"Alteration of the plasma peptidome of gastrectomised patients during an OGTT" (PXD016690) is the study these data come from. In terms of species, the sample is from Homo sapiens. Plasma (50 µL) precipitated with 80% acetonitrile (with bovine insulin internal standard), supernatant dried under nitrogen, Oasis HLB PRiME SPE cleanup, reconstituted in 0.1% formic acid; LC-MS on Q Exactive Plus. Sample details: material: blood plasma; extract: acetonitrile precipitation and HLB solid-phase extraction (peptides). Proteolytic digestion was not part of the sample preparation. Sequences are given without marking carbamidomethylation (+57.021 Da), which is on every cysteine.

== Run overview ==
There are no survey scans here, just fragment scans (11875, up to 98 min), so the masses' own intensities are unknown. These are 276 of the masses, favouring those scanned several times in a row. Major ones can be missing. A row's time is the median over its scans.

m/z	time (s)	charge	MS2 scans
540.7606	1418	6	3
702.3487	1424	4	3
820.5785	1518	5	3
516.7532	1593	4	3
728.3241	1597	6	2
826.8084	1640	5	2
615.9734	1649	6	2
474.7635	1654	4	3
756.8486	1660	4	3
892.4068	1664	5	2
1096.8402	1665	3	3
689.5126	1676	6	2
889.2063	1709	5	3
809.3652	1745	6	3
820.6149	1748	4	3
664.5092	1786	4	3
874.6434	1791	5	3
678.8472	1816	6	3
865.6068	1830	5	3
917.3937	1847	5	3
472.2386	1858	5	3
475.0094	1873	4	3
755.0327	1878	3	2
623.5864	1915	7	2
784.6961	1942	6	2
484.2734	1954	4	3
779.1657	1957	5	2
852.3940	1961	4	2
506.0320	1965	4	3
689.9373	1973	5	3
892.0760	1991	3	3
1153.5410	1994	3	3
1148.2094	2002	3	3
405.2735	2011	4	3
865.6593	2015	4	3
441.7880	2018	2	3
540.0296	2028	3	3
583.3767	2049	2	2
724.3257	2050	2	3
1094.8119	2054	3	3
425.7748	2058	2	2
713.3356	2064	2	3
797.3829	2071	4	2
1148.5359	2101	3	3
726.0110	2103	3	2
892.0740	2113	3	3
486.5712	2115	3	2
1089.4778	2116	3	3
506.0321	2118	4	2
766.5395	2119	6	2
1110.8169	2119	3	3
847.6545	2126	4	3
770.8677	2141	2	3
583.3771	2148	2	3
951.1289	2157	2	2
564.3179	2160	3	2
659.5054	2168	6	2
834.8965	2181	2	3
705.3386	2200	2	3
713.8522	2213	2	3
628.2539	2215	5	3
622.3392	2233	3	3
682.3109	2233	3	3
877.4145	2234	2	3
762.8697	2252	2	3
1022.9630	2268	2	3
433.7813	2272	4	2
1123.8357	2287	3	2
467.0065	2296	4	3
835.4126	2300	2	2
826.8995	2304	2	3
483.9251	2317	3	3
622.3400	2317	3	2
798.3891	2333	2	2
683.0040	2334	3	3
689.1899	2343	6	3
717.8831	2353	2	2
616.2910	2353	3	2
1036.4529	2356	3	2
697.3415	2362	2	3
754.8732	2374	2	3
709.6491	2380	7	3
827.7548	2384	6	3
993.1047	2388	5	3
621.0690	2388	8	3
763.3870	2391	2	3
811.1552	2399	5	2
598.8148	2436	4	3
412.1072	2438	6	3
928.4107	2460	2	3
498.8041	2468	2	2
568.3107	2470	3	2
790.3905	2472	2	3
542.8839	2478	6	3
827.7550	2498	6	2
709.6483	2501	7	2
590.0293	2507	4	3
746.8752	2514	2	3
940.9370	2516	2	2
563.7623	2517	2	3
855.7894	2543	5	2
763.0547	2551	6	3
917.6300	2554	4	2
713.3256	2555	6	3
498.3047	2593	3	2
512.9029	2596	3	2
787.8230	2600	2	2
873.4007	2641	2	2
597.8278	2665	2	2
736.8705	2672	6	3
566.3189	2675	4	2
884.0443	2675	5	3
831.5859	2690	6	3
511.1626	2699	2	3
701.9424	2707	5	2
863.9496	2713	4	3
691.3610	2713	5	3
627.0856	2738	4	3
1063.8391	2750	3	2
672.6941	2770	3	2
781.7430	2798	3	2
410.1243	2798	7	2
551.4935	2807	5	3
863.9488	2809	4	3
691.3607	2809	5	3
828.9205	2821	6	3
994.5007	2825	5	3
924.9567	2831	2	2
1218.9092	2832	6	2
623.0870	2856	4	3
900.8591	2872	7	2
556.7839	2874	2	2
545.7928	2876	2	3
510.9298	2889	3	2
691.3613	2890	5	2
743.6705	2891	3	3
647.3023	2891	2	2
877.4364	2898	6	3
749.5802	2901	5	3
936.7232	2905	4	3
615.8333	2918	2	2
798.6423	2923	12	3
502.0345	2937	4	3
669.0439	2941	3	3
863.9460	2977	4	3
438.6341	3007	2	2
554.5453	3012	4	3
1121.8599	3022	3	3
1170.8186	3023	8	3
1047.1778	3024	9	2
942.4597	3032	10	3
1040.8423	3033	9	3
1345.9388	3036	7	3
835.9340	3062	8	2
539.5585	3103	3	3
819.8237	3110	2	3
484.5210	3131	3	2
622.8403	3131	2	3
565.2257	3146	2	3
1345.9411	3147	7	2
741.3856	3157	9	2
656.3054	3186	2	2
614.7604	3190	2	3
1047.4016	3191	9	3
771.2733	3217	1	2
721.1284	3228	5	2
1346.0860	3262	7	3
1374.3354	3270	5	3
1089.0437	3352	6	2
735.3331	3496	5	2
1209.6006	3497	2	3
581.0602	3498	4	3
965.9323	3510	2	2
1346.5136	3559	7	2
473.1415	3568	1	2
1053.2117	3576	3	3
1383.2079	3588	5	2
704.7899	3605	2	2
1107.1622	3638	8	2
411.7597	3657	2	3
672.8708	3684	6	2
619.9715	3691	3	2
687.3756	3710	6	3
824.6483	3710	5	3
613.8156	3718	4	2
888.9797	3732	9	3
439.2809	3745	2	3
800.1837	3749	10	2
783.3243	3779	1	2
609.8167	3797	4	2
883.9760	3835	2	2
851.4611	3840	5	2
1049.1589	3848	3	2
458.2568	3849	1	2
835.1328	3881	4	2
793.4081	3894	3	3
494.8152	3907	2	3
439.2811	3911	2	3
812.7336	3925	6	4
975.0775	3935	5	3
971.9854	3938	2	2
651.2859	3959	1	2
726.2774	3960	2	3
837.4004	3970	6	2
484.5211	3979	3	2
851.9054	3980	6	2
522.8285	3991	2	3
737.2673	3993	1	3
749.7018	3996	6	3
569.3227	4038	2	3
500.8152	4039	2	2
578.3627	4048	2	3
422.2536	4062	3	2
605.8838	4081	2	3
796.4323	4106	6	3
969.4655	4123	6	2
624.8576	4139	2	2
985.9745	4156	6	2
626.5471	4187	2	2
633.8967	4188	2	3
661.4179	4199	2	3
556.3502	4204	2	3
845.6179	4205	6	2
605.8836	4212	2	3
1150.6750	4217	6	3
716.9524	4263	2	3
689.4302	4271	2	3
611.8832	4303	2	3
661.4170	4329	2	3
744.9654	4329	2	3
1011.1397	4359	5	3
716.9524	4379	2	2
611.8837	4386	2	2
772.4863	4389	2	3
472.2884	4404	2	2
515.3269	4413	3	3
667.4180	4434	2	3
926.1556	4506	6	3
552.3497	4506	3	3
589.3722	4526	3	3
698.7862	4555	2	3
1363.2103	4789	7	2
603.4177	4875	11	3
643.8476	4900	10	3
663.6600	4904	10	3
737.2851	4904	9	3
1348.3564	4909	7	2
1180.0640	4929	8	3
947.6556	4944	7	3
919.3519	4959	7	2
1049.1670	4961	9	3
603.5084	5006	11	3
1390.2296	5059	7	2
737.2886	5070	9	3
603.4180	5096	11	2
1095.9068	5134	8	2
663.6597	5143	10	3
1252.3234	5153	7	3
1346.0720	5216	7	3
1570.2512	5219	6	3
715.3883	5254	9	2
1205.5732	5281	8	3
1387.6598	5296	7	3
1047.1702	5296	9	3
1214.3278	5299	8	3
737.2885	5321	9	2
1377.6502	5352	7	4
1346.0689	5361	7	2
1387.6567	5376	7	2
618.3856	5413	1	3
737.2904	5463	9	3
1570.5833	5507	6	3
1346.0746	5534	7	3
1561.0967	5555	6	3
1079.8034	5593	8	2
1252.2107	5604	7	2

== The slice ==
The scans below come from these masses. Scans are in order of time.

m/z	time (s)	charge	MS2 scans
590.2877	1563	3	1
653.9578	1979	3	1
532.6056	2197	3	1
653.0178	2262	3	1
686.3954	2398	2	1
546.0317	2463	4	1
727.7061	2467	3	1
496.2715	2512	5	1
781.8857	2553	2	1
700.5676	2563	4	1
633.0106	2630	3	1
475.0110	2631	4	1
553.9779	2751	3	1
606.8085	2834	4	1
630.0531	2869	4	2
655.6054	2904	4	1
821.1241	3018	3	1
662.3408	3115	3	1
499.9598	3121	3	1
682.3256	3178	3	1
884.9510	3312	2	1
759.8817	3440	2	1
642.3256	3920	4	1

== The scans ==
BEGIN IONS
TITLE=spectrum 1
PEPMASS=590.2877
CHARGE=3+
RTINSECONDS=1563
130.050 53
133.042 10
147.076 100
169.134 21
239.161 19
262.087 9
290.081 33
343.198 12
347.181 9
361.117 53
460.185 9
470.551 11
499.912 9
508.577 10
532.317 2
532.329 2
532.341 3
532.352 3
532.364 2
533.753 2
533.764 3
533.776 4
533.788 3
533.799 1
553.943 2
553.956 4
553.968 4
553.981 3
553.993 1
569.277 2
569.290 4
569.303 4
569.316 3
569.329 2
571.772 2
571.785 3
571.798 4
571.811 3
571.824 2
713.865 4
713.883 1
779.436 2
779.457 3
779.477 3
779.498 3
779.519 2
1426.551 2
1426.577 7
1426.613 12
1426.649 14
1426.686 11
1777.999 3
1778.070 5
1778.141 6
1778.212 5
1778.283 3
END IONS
Peak identities: 130.050 [y1-NH3+], 133.042 [a1+], 147.076 [y1+], 262.087 [a2+], 290.081 [b2+], 343.198 [y3+], 361.117 [b3+], 460.185 [b4+], 1426.649 [b13+]
Candidates:
1. CEAVCGKPKNPANPVQ (90%)

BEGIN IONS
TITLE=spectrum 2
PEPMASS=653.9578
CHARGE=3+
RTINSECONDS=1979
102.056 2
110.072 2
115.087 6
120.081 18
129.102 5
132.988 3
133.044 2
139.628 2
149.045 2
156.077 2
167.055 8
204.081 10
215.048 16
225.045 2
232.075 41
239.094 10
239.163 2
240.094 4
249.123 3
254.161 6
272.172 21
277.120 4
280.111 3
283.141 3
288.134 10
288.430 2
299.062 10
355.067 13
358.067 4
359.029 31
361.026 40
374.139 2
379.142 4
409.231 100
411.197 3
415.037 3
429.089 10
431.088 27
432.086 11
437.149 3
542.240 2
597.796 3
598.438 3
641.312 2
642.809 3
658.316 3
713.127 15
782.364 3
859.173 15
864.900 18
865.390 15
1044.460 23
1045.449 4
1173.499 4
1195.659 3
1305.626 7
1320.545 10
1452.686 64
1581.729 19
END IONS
Peak identities: 102.056 [imm(E)], 110.072 [imm(H)], 120.081 [imm(F)], 133.044 [imm(C(cam))], 156.077 [y1+], 204.081 [a2+], 232.075 [b2+], 249.123 [internal-FE-CO], 254.161 [internal-PR], 277.120 [internal-FE], 283.141 [internal-PAN], 379.142 [b3+], 409.231 [y3+], 411.197 [internal-PANQ], 437.149 [internal-CFE], 542.240 [internal-PANQM], 641.312 [internal-PANQMV], 782.364 [y13-H2O++], 864.900 [y14++], 1452.686 [y12+], 1581.729 [y13+]
Candidates:
1. ACFEPANQMVKCDPRH (90%)

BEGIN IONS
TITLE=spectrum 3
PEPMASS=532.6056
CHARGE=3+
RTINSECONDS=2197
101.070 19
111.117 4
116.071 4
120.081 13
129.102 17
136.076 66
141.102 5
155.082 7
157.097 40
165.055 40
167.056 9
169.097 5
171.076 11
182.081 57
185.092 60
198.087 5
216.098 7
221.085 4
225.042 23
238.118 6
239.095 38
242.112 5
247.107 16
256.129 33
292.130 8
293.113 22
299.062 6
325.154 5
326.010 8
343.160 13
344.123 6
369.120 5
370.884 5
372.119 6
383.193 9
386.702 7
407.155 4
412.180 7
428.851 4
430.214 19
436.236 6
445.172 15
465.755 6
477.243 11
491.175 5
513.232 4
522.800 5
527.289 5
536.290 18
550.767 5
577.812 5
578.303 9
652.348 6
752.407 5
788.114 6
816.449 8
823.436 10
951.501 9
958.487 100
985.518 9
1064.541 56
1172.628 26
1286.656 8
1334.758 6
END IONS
Peak identities: 101.070 [imm(Q)], 136.076 [imm(Y)], 141.102 [internal-PA-CO], 157.097 [a2+], 169.097 [internal-PA], 182.081 [y1+], 185.092 [b2+], 198.087 [internal-TN-H2O], 216.098 [internal-TN], 238.118 [b3-H2O+], 256.129 [b3+], 292.130 [y2-H2O+], 293.113 [y2-NH3+], 325.154 [b4-H2O+], 343.160 [b4+], 407.155 [y3-NH3+], 412.180 [b5-H2O+], 430.214 [b9++], 513.232 [b6-H2O+], 527.289 [b11-H2O++], 536.290 [b11++], 577.812 [b12-H2O++], 578.303 [b12-NH3++], 958.487 [b10+], 1172.628 [b12+], 1286.656 [b13+]
Candidates:
1. SPASSTTARVITNQY (99%)

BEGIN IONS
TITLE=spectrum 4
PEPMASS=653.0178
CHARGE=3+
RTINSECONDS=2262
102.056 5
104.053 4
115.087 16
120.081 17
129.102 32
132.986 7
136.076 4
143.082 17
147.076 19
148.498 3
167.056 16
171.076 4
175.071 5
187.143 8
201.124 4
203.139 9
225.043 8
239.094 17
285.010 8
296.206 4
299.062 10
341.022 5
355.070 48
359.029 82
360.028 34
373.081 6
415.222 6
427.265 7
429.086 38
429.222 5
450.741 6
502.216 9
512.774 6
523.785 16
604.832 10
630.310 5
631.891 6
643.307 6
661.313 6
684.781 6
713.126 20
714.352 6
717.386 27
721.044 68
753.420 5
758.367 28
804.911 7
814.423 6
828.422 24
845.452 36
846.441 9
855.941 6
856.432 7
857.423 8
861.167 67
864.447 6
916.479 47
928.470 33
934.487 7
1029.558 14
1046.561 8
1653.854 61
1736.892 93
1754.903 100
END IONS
Peak identities: 102.056 [imm(E)], 115.087 [a2+], 143.082 [b2+], 203.139 [y2+], 415.222 [y4-H2O+], 427.265 [internal-KQVA], 429.222 [b8++], 502.216 [b5+], 512.774 [b10-NH3++], 630.310 [b6+], 717.386 [y7+], 758.367 [b7+], 828.422 [y8-NH3+], 845.452 [y8+], 857.423 [b8+], 916.479 [y9+], 928.470 [b9+], 934.487 [b18++], 1029.558 [y10+], 1653.854 [b16+], 1736.892 [b17-H2O+], 1754.903 [b17+]
Candidates:
1. AAETEKQVALAQGRAETLA (99%)

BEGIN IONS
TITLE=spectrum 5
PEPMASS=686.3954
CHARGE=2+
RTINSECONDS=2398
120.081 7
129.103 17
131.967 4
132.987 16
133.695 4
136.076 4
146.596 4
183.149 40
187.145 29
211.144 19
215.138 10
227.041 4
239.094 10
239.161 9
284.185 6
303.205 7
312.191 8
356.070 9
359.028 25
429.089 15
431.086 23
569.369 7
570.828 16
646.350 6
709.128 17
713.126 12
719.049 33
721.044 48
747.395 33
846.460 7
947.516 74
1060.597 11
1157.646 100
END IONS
Peak identities: 129.103 [y1-H2O+], 183.149 [internal-LP-CO], 187.145 [a2+], 211.144 [internal-LP], 215.138 [b2+], 303.205 [y3+], 312.191 [b3+], 646.350 [y6+], 747.395 [y7+], 846.460 [y8+], 947.516 [y9+], 1060.597 [y10+], 1157.646 [y11+]
Candidates:
1. TLPLTVTSQQGVK (99%)

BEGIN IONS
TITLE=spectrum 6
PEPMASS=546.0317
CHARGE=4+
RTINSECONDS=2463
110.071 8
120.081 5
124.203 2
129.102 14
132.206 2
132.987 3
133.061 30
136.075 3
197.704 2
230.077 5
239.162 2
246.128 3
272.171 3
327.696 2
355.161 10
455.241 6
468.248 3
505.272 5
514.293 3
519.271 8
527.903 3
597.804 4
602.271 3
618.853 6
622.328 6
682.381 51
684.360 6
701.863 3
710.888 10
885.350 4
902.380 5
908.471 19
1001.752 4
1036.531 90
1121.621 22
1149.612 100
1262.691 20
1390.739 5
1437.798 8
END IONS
Peak identities: 110.071 [imm(H)], 120.081 [imm(F)], 133.061 [y1+], 230.077 [y2-NH3+], 355.161 [internal-PEQ], 468.248 [internal-PEQL], 682.381 [b5+], 710.888 [b12++], 902.380 [y9-NH3+], 908.471 [b7+], 1036.531 [b8+], 1121.621 [a9+], 1149.612 [b9+], 1262.691 [b10+]
Candidates:
1. RQLFHPEQLITGKEDAANN (55%)
2. RQIFHPEQLITGKEDAANN (35%)
I/L variants: identical fragment masses.

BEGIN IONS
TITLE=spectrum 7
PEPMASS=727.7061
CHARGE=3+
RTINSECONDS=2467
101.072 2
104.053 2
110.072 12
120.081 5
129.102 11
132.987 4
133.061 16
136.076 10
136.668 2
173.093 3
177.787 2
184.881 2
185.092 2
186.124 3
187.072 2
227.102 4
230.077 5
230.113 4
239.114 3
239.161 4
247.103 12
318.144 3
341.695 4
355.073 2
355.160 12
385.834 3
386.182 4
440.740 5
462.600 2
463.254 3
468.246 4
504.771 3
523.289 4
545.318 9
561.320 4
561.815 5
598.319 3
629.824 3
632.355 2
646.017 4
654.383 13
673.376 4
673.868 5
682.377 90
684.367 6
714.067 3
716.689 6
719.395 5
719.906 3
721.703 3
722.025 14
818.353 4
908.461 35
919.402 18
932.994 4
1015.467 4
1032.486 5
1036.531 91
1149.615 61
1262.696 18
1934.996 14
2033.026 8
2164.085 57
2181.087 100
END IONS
Peak identities: 101.072 [imm(Q)], 110.072 [imm(H)], 120.081 [imm(F)], 133.061 [y1+], 186.124 [internal-GK], 187.072 [internal-DA], 227.102 [internal-PE], 230.077 [y2-NH3+], 247.103 [y2+], 318.144 [y3+], 341.695 [b5++], 355.160 [internal-PEQ], 468.246 [internal-PEQL], 545.318 [b4+], 654.383 [a5+], 673.376 [b11-H2O++], 673.868 [b11-NH3++], 682.377 [b5+], 721.703 [precursor-H2O+++], 722.025 [precursor-NH3+++], 818.353 [y8+], 908.461 [b7+], 919.402 [y9+], 1015.467 [y10-NH3+], 1032.486 [y10+], 1036.531 [b8+], 1149.615 [b9+], 1262.696 [b10+], 1934.996 [b17+], 2181.087 [precursor+]
Candidates:
1. RQLFHPEQLITGKEDAANN (60%)
2. RQIFHPEQLITGKEDAANN (35%)
I/L variants: identical fragment masses.

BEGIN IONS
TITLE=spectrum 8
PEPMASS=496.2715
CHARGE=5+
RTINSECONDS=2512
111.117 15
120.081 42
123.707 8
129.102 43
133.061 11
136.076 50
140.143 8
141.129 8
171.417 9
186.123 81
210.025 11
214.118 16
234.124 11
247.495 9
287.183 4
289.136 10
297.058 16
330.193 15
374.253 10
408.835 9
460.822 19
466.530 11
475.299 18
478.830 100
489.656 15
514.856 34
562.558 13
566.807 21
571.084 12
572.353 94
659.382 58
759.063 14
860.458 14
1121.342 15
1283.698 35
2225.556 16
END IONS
Peak identities: 120.081 [imm(F)], 136.076 [imm(Y)], 186.123 [a2+], 214.118 [b2+], 330.193 [y6++], 374.253 [y3+], 475.299 [y4+], 572.353 [y5+], 659.382 [y6+]
Candidates:
1. NVNFQKAINEKLGQYASPTAKR (60%)

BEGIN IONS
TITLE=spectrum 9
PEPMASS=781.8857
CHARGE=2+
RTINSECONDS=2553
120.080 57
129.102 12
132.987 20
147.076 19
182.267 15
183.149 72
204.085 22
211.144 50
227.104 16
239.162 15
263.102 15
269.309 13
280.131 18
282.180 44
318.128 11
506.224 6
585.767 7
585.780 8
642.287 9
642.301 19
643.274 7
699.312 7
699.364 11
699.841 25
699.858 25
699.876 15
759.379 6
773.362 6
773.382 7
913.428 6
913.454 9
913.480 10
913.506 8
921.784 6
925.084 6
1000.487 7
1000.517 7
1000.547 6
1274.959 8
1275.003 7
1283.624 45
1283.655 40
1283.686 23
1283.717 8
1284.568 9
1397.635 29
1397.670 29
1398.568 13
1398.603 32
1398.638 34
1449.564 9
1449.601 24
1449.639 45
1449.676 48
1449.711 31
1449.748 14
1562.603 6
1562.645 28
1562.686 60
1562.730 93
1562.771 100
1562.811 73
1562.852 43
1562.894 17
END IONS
Peak identities: 120.080 [imm(F)], 183.149 [a2+], 211.144 [b2+], 263.102 [y2-NH3+], 280.131 [y2+], 282.180 [b3+], 506.224 [y4+], 773.362 [precursor-NH3++], 913.480 [b9+], 1000.517 [b10+], 1283.655 [b13+], 1397.670 [b14+], 1449.676 [y14+]
Candidates:
1. LPAIM[Oxidation]RSGASGPENF (99%)

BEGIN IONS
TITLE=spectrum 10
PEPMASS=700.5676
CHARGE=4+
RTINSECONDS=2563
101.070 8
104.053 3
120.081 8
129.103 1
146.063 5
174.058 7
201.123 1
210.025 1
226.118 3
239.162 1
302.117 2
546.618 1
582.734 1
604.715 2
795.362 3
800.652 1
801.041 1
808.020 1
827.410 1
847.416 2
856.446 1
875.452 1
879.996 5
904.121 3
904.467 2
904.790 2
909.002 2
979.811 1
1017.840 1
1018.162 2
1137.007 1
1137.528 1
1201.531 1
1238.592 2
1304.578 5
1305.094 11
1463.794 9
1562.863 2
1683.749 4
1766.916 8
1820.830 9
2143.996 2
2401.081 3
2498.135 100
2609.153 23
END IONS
Peak identities: 101.070 [imm(Q)], 104.053 [imm(M)], 146.063 [a1+], 174.058 [b1+], 201.123 [internal-SL], 226.118 [internal-QP], 302.117 [b2+], 801.041 [y21+++], 847.416 [y9+], 1137.007 [y20++], 1304.578 [y23-H2O++], 1305.094 [y23-NH3++], 1683.749 [y15+], 1820.830 [y16+], 2143.996 [y19+], 2401.081 [y21+], 2498.135 [y22+], 2609.153 [y23-NH3+]
Candidates:
1. [Acetyl]-MQPQESHVHYSRWEDGSRDGVSLG (90%)

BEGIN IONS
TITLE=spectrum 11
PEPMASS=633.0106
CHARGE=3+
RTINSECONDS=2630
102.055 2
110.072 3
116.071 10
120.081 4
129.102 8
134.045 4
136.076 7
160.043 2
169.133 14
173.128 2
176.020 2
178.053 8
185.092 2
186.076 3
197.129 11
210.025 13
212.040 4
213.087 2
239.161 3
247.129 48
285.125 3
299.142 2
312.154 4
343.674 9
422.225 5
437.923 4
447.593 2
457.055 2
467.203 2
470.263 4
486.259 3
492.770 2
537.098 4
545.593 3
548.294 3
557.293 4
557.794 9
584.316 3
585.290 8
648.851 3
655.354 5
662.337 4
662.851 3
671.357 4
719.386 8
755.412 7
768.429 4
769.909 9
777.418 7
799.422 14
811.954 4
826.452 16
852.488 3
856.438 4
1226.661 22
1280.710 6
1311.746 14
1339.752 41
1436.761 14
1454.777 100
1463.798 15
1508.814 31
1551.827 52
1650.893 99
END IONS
Peak identities: 102.055 [imm(E)], 110.072 [imm(H)], 134.045 [y1+], 136.076 [imm(Y)], 169.133 [internal-PV-CO], 185.092 [internal-DP-CO], 197.129 [internal-PV], 213.087 [internal-DP], 247.129 [y2+], 312.154 [internal-DPV], 343.674 [b6++], 422.225 [b4+], 492.770 [b9++], 548.294 [b10-H2O++], 557.293 [b10++], 585.290 [b5+], 671.357 [y6+], 719.386 [b13-NH3++], 799.422 [b7+], 856.438 [b8+], 1226.661 [b11+], 1311.746 [a12+], 1339.752 [b12+], 1436.761 [b13-H2O+], 1454.777 [b13+], 1551.827 [b14+], 1650.893 [b15+]
Candidates:
1. ARGHYTIGKEIIDPVLD (99%)

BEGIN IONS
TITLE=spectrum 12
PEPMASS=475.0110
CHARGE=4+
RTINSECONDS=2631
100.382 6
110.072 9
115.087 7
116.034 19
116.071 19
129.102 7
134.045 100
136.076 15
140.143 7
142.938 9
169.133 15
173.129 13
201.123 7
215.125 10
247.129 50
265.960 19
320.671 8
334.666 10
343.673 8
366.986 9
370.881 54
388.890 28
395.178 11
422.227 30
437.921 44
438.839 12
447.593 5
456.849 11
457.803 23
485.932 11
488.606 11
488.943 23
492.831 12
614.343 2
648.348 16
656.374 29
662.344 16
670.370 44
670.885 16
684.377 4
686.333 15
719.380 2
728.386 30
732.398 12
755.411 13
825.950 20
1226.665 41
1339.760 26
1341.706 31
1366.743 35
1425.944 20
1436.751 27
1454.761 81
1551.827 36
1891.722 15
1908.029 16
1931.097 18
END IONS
Same neutral mass as scan 11, in a different charge state and at about the same time. The peaks in common include that scan's b4+, b6++, b11+, b12+, b13+, b14+, y1+ and y2+.
Peak identities: 110.072 [imm(H)], 116.034 [y1-H2O+], 134.045 [y1+], 136.076 [imm(Y)], 247.129 [y2+], 334.666 [b6-H2O++], 343.673 [b6++], 422.227 [b4+], 670.370 [b12++], 686.333 [b6+], 719.380 [b13-NH3++], 825.950 [b15++], 1226.665 [b11+], 1339.760 [b12+], 1436.751 [b13-H2O+], 1454.761 [b13+], 1551.827 [b14+]
Candidates:
1. ARGHYTIGKEIIDPVLD (99%)

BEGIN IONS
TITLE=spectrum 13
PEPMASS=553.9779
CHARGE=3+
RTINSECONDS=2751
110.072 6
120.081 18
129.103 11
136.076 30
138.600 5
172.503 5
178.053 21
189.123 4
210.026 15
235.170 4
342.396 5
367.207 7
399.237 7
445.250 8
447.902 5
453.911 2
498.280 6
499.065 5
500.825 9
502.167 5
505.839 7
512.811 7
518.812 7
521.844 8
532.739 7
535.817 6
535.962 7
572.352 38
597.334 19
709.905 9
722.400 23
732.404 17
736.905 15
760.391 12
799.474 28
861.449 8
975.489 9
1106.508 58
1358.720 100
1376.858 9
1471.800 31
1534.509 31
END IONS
Peak identities: 136.076 [imm(Y)], 189.123 [y2+], 399.237 [b3+], 498.280 [internal-NLNR], 572.352 [y5+], 597.334 [b5+], 732.404 [a6+], 760.391 [b6+], 799.474 [y7+], 861.449 [b7+], 975.489 [b8+], 1358.720 [b11+], 1471.800 [b12+]
Candidates:
1. IERPTYTNLNRLIG (99%)

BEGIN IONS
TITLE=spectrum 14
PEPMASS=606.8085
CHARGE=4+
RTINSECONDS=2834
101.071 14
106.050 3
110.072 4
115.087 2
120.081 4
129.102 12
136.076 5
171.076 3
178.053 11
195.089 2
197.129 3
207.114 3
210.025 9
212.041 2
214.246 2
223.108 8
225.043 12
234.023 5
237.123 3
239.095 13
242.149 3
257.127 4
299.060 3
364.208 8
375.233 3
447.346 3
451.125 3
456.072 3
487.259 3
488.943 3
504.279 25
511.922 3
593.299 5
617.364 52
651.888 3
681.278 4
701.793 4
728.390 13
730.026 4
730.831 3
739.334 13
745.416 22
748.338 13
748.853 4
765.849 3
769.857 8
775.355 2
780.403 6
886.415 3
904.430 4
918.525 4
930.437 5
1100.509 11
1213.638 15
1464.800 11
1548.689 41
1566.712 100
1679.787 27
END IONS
Peak identities: 101.071 [imm(Q)], 106.050 [y1+], 110.072 [imm(H)], 242.149 [internal-LQ], 364.208 [y6-H2O++], 375.233 [y3+], 504.279 [y4+], 617.364 [y5+], 681.278 [b6+], 728.390 [y6-NH3+], 739.334 [b15-H2O++], 745.416 [y6+], 748.338 [b15++], 775.355 [b16-NH3++], 780.403 [y15++], 904.430 [b18++], 1548.689 [b16-H2O+], 1566.712 [b16+], 1679.787 [b17+]
Candidates:
1. EEHGIDLAGSDRGASALQLERIS (90%)

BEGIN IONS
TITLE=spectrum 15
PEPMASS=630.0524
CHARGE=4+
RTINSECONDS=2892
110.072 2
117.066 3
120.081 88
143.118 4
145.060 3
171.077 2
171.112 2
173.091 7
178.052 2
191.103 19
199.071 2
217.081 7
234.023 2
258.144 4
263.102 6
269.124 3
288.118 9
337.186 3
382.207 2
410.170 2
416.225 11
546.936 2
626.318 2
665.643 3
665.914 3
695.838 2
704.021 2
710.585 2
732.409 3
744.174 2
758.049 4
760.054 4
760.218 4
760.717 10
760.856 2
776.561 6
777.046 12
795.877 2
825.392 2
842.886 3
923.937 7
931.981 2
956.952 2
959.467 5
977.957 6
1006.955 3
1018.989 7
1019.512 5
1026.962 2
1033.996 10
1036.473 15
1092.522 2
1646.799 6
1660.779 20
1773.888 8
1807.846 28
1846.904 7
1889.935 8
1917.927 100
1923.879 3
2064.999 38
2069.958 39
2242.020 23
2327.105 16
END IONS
Peak identities: 110.072 [imm(H)], 117.066 [a2+], 120.081 [imm(F)], 143.118 [internal-GI-CO], 145.060 [b2+], 171.112 [internal-GI], 173.091 [y2-H2O+], 191.103 [y2+], 199.071 [internal-DT-H2O], 217.081 [internal-DT], 258.144 [b3+], 263.102 [internal-FD], 288.118 [y3-H2O+], 410.170 [internal-FFD], 626.318 [b7-H2O+], 923.937 [b17++], 959.467 [b18++], 1646.799 [b15+], 1846.904 [b17+], 1889.935 [a18+], 1917.927 [b18+], 2064.999 [b19+], 2242.020 [y20-H2O+], 2327.105 [b21+]
Candidates:
1. SGIGTLDGFRHRHPDEAAFFDTA (90%)

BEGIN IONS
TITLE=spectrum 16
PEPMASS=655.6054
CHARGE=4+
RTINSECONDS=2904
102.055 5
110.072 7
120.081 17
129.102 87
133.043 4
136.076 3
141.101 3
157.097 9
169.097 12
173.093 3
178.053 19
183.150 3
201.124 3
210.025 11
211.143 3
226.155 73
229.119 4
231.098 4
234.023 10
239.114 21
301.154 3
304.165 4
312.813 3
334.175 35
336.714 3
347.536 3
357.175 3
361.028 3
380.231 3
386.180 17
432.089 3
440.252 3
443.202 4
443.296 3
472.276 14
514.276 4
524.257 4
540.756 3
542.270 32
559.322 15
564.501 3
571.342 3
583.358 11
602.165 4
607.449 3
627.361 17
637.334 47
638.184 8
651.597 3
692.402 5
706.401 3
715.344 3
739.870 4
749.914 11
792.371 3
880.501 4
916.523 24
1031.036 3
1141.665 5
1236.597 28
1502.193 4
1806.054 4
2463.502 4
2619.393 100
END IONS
Peak identities: 102.055 [imm(E)], 120.081 [imm(F)], 129.102 [a2+], 157.097 [b2+], 334.175 [y3+], 357.175 [internal-QDL], 559.322 [y5+], 571.342 [y10++], 583.358 [internal-PKPLF], 692.402 [y12++], 706.401 [y6+], 739.870 [b14++], 749.914 [y13++], 916.523 [y8+], 1031.036 [b19++], 1141.665 [y10+], 1236.597 [b12+], 2619.393 [precursor+]
Candidates:
1. GVKGKFMSASQDLEPKPLFPKPAF (90%)

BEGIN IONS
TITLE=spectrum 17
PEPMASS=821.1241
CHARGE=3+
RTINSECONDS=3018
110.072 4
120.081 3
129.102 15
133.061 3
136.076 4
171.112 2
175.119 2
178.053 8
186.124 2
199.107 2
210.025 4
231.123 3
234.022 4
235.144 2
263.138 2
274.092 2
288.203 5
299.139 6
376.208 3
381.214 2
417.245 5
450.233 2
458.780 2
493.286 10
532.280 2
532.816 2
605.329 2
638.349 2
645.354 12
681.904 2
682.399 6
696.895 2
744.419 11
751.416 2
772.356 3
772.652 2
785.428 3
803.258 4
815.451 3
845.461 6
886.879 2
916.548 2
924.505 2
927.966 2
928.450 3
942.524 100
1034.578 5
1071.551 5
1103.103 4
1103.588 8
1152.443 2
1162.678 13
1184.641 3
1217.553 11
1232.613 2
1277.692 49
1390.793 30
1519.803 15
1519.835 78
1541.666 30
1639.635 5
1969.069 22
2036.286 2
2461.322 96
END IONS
Peak identities: 110.072 [imm(H)], 120.081 [b3-H2O++], 171.112 [internal-AV], 175.119 [y1+], 186.124 [internal-GK], 199.107 [internal-PT], 288.203 [y2+], 376.208 [b4-H2O+], 417.245 [y3+], 458.780 [b9++], 493.286 [b5+], 532.280 [y4+], 645.354 [y5+], 744.419 [y6+], 751.416 [b14-H2O++], 815.451 [precursor-NH3+++], 845.461 [y7+], 916.548 [b9+], 924.505 [y8-H2O+], 942.524 [y8+], 1034.578 [y18++], 1071.551 [y9+], 1103.103 [y19++], 1162.678 [b11+], 1184.641 [y10+], 1277.692 [b12+], 1390.793 [b13+], 1519.835 [b14+], 1969.069 [y17+]
Candidates:
1. AGKHVPRAVFVDLEPTVIDEIR (99%)

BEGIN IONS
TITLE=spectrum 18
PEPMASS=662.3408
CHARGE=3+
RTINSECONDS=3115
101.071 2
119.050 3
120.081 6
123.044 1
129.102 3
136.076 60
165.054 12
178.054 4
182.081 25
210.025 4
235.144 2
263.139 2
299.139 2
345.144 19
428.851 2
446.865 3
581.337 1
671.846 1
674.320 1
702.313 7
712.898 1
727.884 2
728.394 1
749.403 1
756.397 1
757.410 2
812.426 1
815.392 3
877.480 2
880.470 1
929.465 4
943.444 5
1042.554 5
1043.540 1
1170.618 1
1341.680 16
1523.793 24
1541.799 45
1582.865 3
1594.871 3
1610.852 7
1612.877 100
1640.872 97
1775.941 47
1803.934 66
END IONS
Peak identities: 101.071 [imm(Q)], 136.076 [imm(Y)], 182.081 [y1+], 235.144 [internal-VY-CO], 263.139 [internal-VY], 345.144 [y2+], 674.320 [a8+], 702.313 [b8+], 727.884 [b14++], 812.426 [b16-NH3++], 815.392 [b9+], 929.465 [y7+], 943.444 [b10+], 1042.554 [y8+], 1170.618 [y9+], 1341.680 [b13+], 1523.793 [b15-H2O+], 1541.799 [b15+], 1612.877 [a16+], 1640.872 [b16+], 1775.941 [a17+], 1803.934 [b17+]
Candidates:
1. GSDRGASALQLERISVYY (99%)

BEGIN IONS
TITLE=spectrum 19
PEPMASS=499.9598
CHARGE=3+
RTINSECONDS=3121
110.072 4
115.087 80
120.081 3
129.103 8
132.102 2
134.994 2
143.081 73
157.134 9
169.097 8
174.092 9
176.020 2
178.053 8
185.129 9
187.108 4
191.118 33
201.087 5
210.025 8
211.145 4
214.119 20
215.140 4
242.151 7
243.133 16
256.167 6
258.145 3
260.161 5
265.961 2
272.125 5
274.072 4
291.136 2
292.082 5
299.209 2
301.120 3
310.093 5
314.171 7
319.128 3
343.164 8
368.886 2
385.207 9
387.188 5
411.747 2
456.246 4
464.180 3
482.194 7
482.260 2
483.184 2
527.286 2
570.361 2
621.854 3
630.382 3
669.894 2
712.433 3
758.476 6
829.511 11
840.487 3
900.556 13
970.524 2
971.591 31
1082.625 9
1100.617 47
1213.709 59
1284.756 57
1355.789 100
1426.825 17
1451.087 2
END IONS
Peak identities: 115.087 [a2+], 132.102 [y1+], 143.081 [b2+], 157.134 [internal-AI-CO], 185.129 [internal-AI], 201.087 [internal-EA], 214.119 [b3+], 242.151 [y2-H2O+], 243.133 [y2-NH3+], 256.167 [internal-AAI], 260.161 [y2+], 272.125 [internal-EAA], 314.171 [internal-AIE], 343.164 [internal-EAAA], 385.207 [internal-AAIE], 527.286 [b6+], 630.382 [y5+], 669.894 [y13-NH3++], 758.476 [y6+], 829.511 [y7+], 900.556 [y8+], 971.591 [y9+], 1082.625 [y10-H2O+], 1100.617 [y10+], 1213.709 [y11+], 1284.756 [y12+], 1355.789 [y13+], 1426.825 [y14+]
Candidates:
1. AAAAIEAAAKKLEQL (99%)

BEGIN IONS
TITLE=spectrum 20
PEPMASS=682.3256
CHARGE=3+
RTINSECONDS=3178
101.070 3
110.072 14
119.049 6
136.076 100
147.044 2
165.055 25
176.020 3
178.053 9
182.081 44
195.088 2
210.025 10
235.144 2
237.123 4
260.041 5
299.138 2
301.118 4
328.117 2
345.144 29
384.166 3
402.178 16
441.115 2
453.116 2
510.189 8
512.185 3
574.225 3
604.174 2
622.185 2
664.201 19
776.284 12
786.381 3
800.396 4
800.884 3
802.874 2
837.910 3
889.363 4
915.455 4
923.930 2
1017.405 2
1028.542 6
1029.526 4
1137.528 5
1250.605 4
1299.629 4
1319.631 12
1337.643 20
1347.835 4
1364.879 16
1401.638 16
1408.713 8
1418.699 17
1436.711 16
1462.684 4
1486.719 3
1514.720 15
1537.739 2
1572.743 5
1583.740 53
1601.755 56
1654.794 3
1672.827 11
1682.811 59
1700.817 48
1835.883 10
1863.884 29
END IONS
Peak identities: 101.070 [imm(Q)], 110.072 [imm(H)], 136.076 [imm(Y)], 182.081 [y1+], 195.088 [internal-HG], 237.123 [a2+], 345.144 [y2+], 384.166 [b3-H2O+], 402.178 [b3+], 574.225 [b5+], 776.284 [b7+], 889.363 [b8+], 915.455 [y7+], 923.930 [b16-NH3++], 1028.542 [y8+], 1401.638 [b12+], 1486.719 [a13+], 1514.720 [b13+], 1583.740 [b14-H2O+], 1601.755 [b14+], 1672.827 [a15+], 1682.811 [b15-H2O+], 1700.817 [b15+], 1835.883 [a16+], 1863.884 [b16+]
Candidates:
1. TYHGDSDLQLDRISVYY (99%)

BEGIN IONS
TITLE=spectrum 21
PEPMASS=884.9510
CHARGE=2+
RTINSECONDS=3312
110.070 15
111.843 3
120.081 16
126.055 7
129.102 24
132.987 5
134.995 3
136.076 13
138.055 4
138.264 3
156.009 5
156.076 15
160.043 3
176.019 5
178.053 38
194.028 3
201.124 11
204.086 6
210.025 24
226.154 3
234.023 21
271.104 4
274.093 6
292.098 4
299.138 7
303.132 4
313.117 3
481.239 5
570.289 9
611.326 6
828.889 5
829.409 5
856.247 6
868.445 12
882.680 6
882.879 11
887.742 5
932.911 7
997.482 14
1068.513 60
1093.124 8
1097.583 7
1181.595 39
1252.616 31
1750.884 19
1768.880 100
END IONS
Peak identities: 110.070 [imm(H)], 156.076 [y1+], 201.124 [b2+], 271.104 [y2+], 303.132 [internal-SNT], 570.289 [b6-H2O+], 611.326 [y5+], 868.445 [y7+], 997.482 [y8+], 1068.513 [y9+], 1181.595 [y10+]
Candidates:
1. LSNTTAIAEAWARLDH (99%)

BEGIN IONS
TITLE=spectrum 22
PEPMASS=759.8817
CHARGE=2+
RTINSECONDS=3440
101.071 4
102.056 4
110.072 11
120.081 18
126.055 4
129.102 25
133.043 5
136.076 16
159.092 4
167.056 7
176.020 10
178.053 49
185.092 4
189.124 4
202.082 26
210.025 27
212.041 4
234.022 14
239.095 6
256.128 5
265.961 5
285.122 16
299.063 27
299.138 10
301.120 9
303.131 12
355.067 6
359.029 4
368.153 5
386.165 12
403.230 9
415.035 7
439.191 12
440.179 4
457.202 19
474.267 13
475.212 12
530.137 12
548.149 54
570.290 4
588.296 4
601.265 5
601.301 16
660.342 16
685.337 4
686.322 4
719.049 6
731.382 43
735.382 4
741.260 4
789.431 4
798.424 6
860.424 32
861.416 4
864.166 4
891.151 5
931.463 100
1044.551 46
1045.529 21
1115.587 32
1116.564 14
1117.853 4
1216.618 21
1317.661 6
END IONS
Peak identities: 102.056 [imm(E)], 159.092 [imm(W)], 202.082 [b2+], 285.122 [b3-H2O+], 303.131 [b3+], 386.165 [b4-H2O+], 403.230 [y3+], 457.202 [b5-H2O+], 474.267 [y4+], 475.212 [b5+], 570.290 [b6-H2O+], 588.296 [b6+], 660.342 [y5+], 731.382 [y6+], 860.424 [y7+], 931.463 [y8+], 1044.551 [y9+], 1115.587 [y10+], 1216.618 [y11+], 1317.661 [y12+]
Candidates:
1. SNTTAIAEAWARLD (99%)

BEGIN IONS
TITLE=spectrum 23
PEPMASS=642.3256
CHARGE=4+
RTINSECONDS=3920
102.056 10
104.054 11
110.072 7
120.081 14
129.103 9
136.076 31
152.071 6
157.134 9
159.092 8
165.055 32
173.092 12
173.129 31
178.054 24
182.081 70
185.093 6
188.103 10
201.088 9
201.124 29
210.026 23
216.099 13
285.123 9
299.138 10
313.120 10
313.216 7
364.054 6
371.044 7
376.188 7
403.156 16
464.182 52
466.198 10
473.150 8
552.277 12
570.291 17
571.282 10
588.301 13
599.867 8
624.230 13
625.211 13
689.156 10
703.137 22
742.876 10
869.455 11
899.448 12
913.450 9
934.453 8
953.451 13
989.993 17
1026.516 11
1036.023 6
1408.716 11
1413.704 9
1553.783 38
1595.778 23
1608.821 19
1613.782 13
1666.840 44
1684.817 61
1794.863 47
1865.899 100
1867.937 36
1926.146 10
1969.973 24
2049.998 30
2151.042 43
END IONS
Relative to scan 21, this peptide measures about 797.39 Da heavier. Recurring here: that scan's b2+. Shifted by that mass: scan 21's y1+ to 953.451 (y7+ here), y5+ to 1408.716 (y11+ here), y8+ to 1794.863 (y14+ here), y9+ to 1865.899 (y15+ here).
Peak identities: 102.056 [imm(E)], 104.054 [imm(M)], 110.072 [imm(H)], 120.081 [imm(F)], 136.076 [imm(Y)], 159.092 [imm(W)], 173.092 [internal-TA], 173.129 [a2+], 182.081 [y1+], 188.103 [internal-NT-CO], 201.088 [internal-AE], 201.124 [b2+], 216.099 [internal-NT], 313.120 [y2+], 376.188 [internal-FDL], 570.291 [b6-H2O+], 571.282 [b6-NH3+], 588.301 [b6+], 953.451 [y7+], 989.993 [y16++], 1408.716 [y11+], 1794.863 [y14+], 1865.899 [y15+], 2049.998 [y17+], 2151.042 [y18+]
Candidates:
1. LSNTTAIAEAWARLDHKFDLMY (90%)

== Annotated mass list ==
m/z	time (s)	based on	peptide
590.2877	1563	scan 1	CEAVCGKPKNPANPVQ
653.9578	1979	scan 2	ACFEPANQMVKCDPRH
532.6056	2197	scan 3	SPASSTTARVITNQY
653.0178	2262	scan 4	AAETEKQVALAQGRAETLA
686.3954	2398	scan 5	TLPLTVTSQQGVK
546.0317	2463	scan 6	RQLFHPEQLITGKEDAANN (I or L uncertain)
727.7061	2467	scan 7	RQLFHPEQLITGKEDAANN (I or L uncertain)
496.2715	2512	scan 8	NVNFQKAINEKLGQYASPTAKR (uncertain)
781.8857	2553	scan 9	LPAIM[Oxidation]RSGASGPENF
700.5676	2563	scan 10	[Acetyl]-MQPQESHVHYSRWEDGSRDGVSLG
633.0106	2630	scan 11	ARGHYTIGKEIIDPVLD
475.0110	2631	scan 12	ARGHYTIGKEIIDPVLD
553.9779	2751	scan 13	IERPTYTNLNRLIG
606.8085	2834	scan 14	EEHGIDLAGSDRGASALQLERIS
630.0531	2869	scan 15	SGIGTLDGFRHRHPDEAAFFDTA
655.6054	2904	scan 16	GVKGKFMSASQDLEPKPLFPKPAF
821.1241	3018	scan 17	AGKHVPRAVFVDLEPTVIDEIR
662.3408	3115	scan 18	GSDRGASALQLERISVYY
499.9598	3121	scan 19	AAAAIEAAAKKLEQL
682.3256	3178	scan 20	TYHGDSDLQLDRISVYY
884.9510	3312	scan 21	LSNTTAIAEAWARLDH
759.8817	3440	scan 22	SNTTAIAEAWARLD
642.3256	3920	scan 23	LSNTTAIAEAWARLDHKFDLMY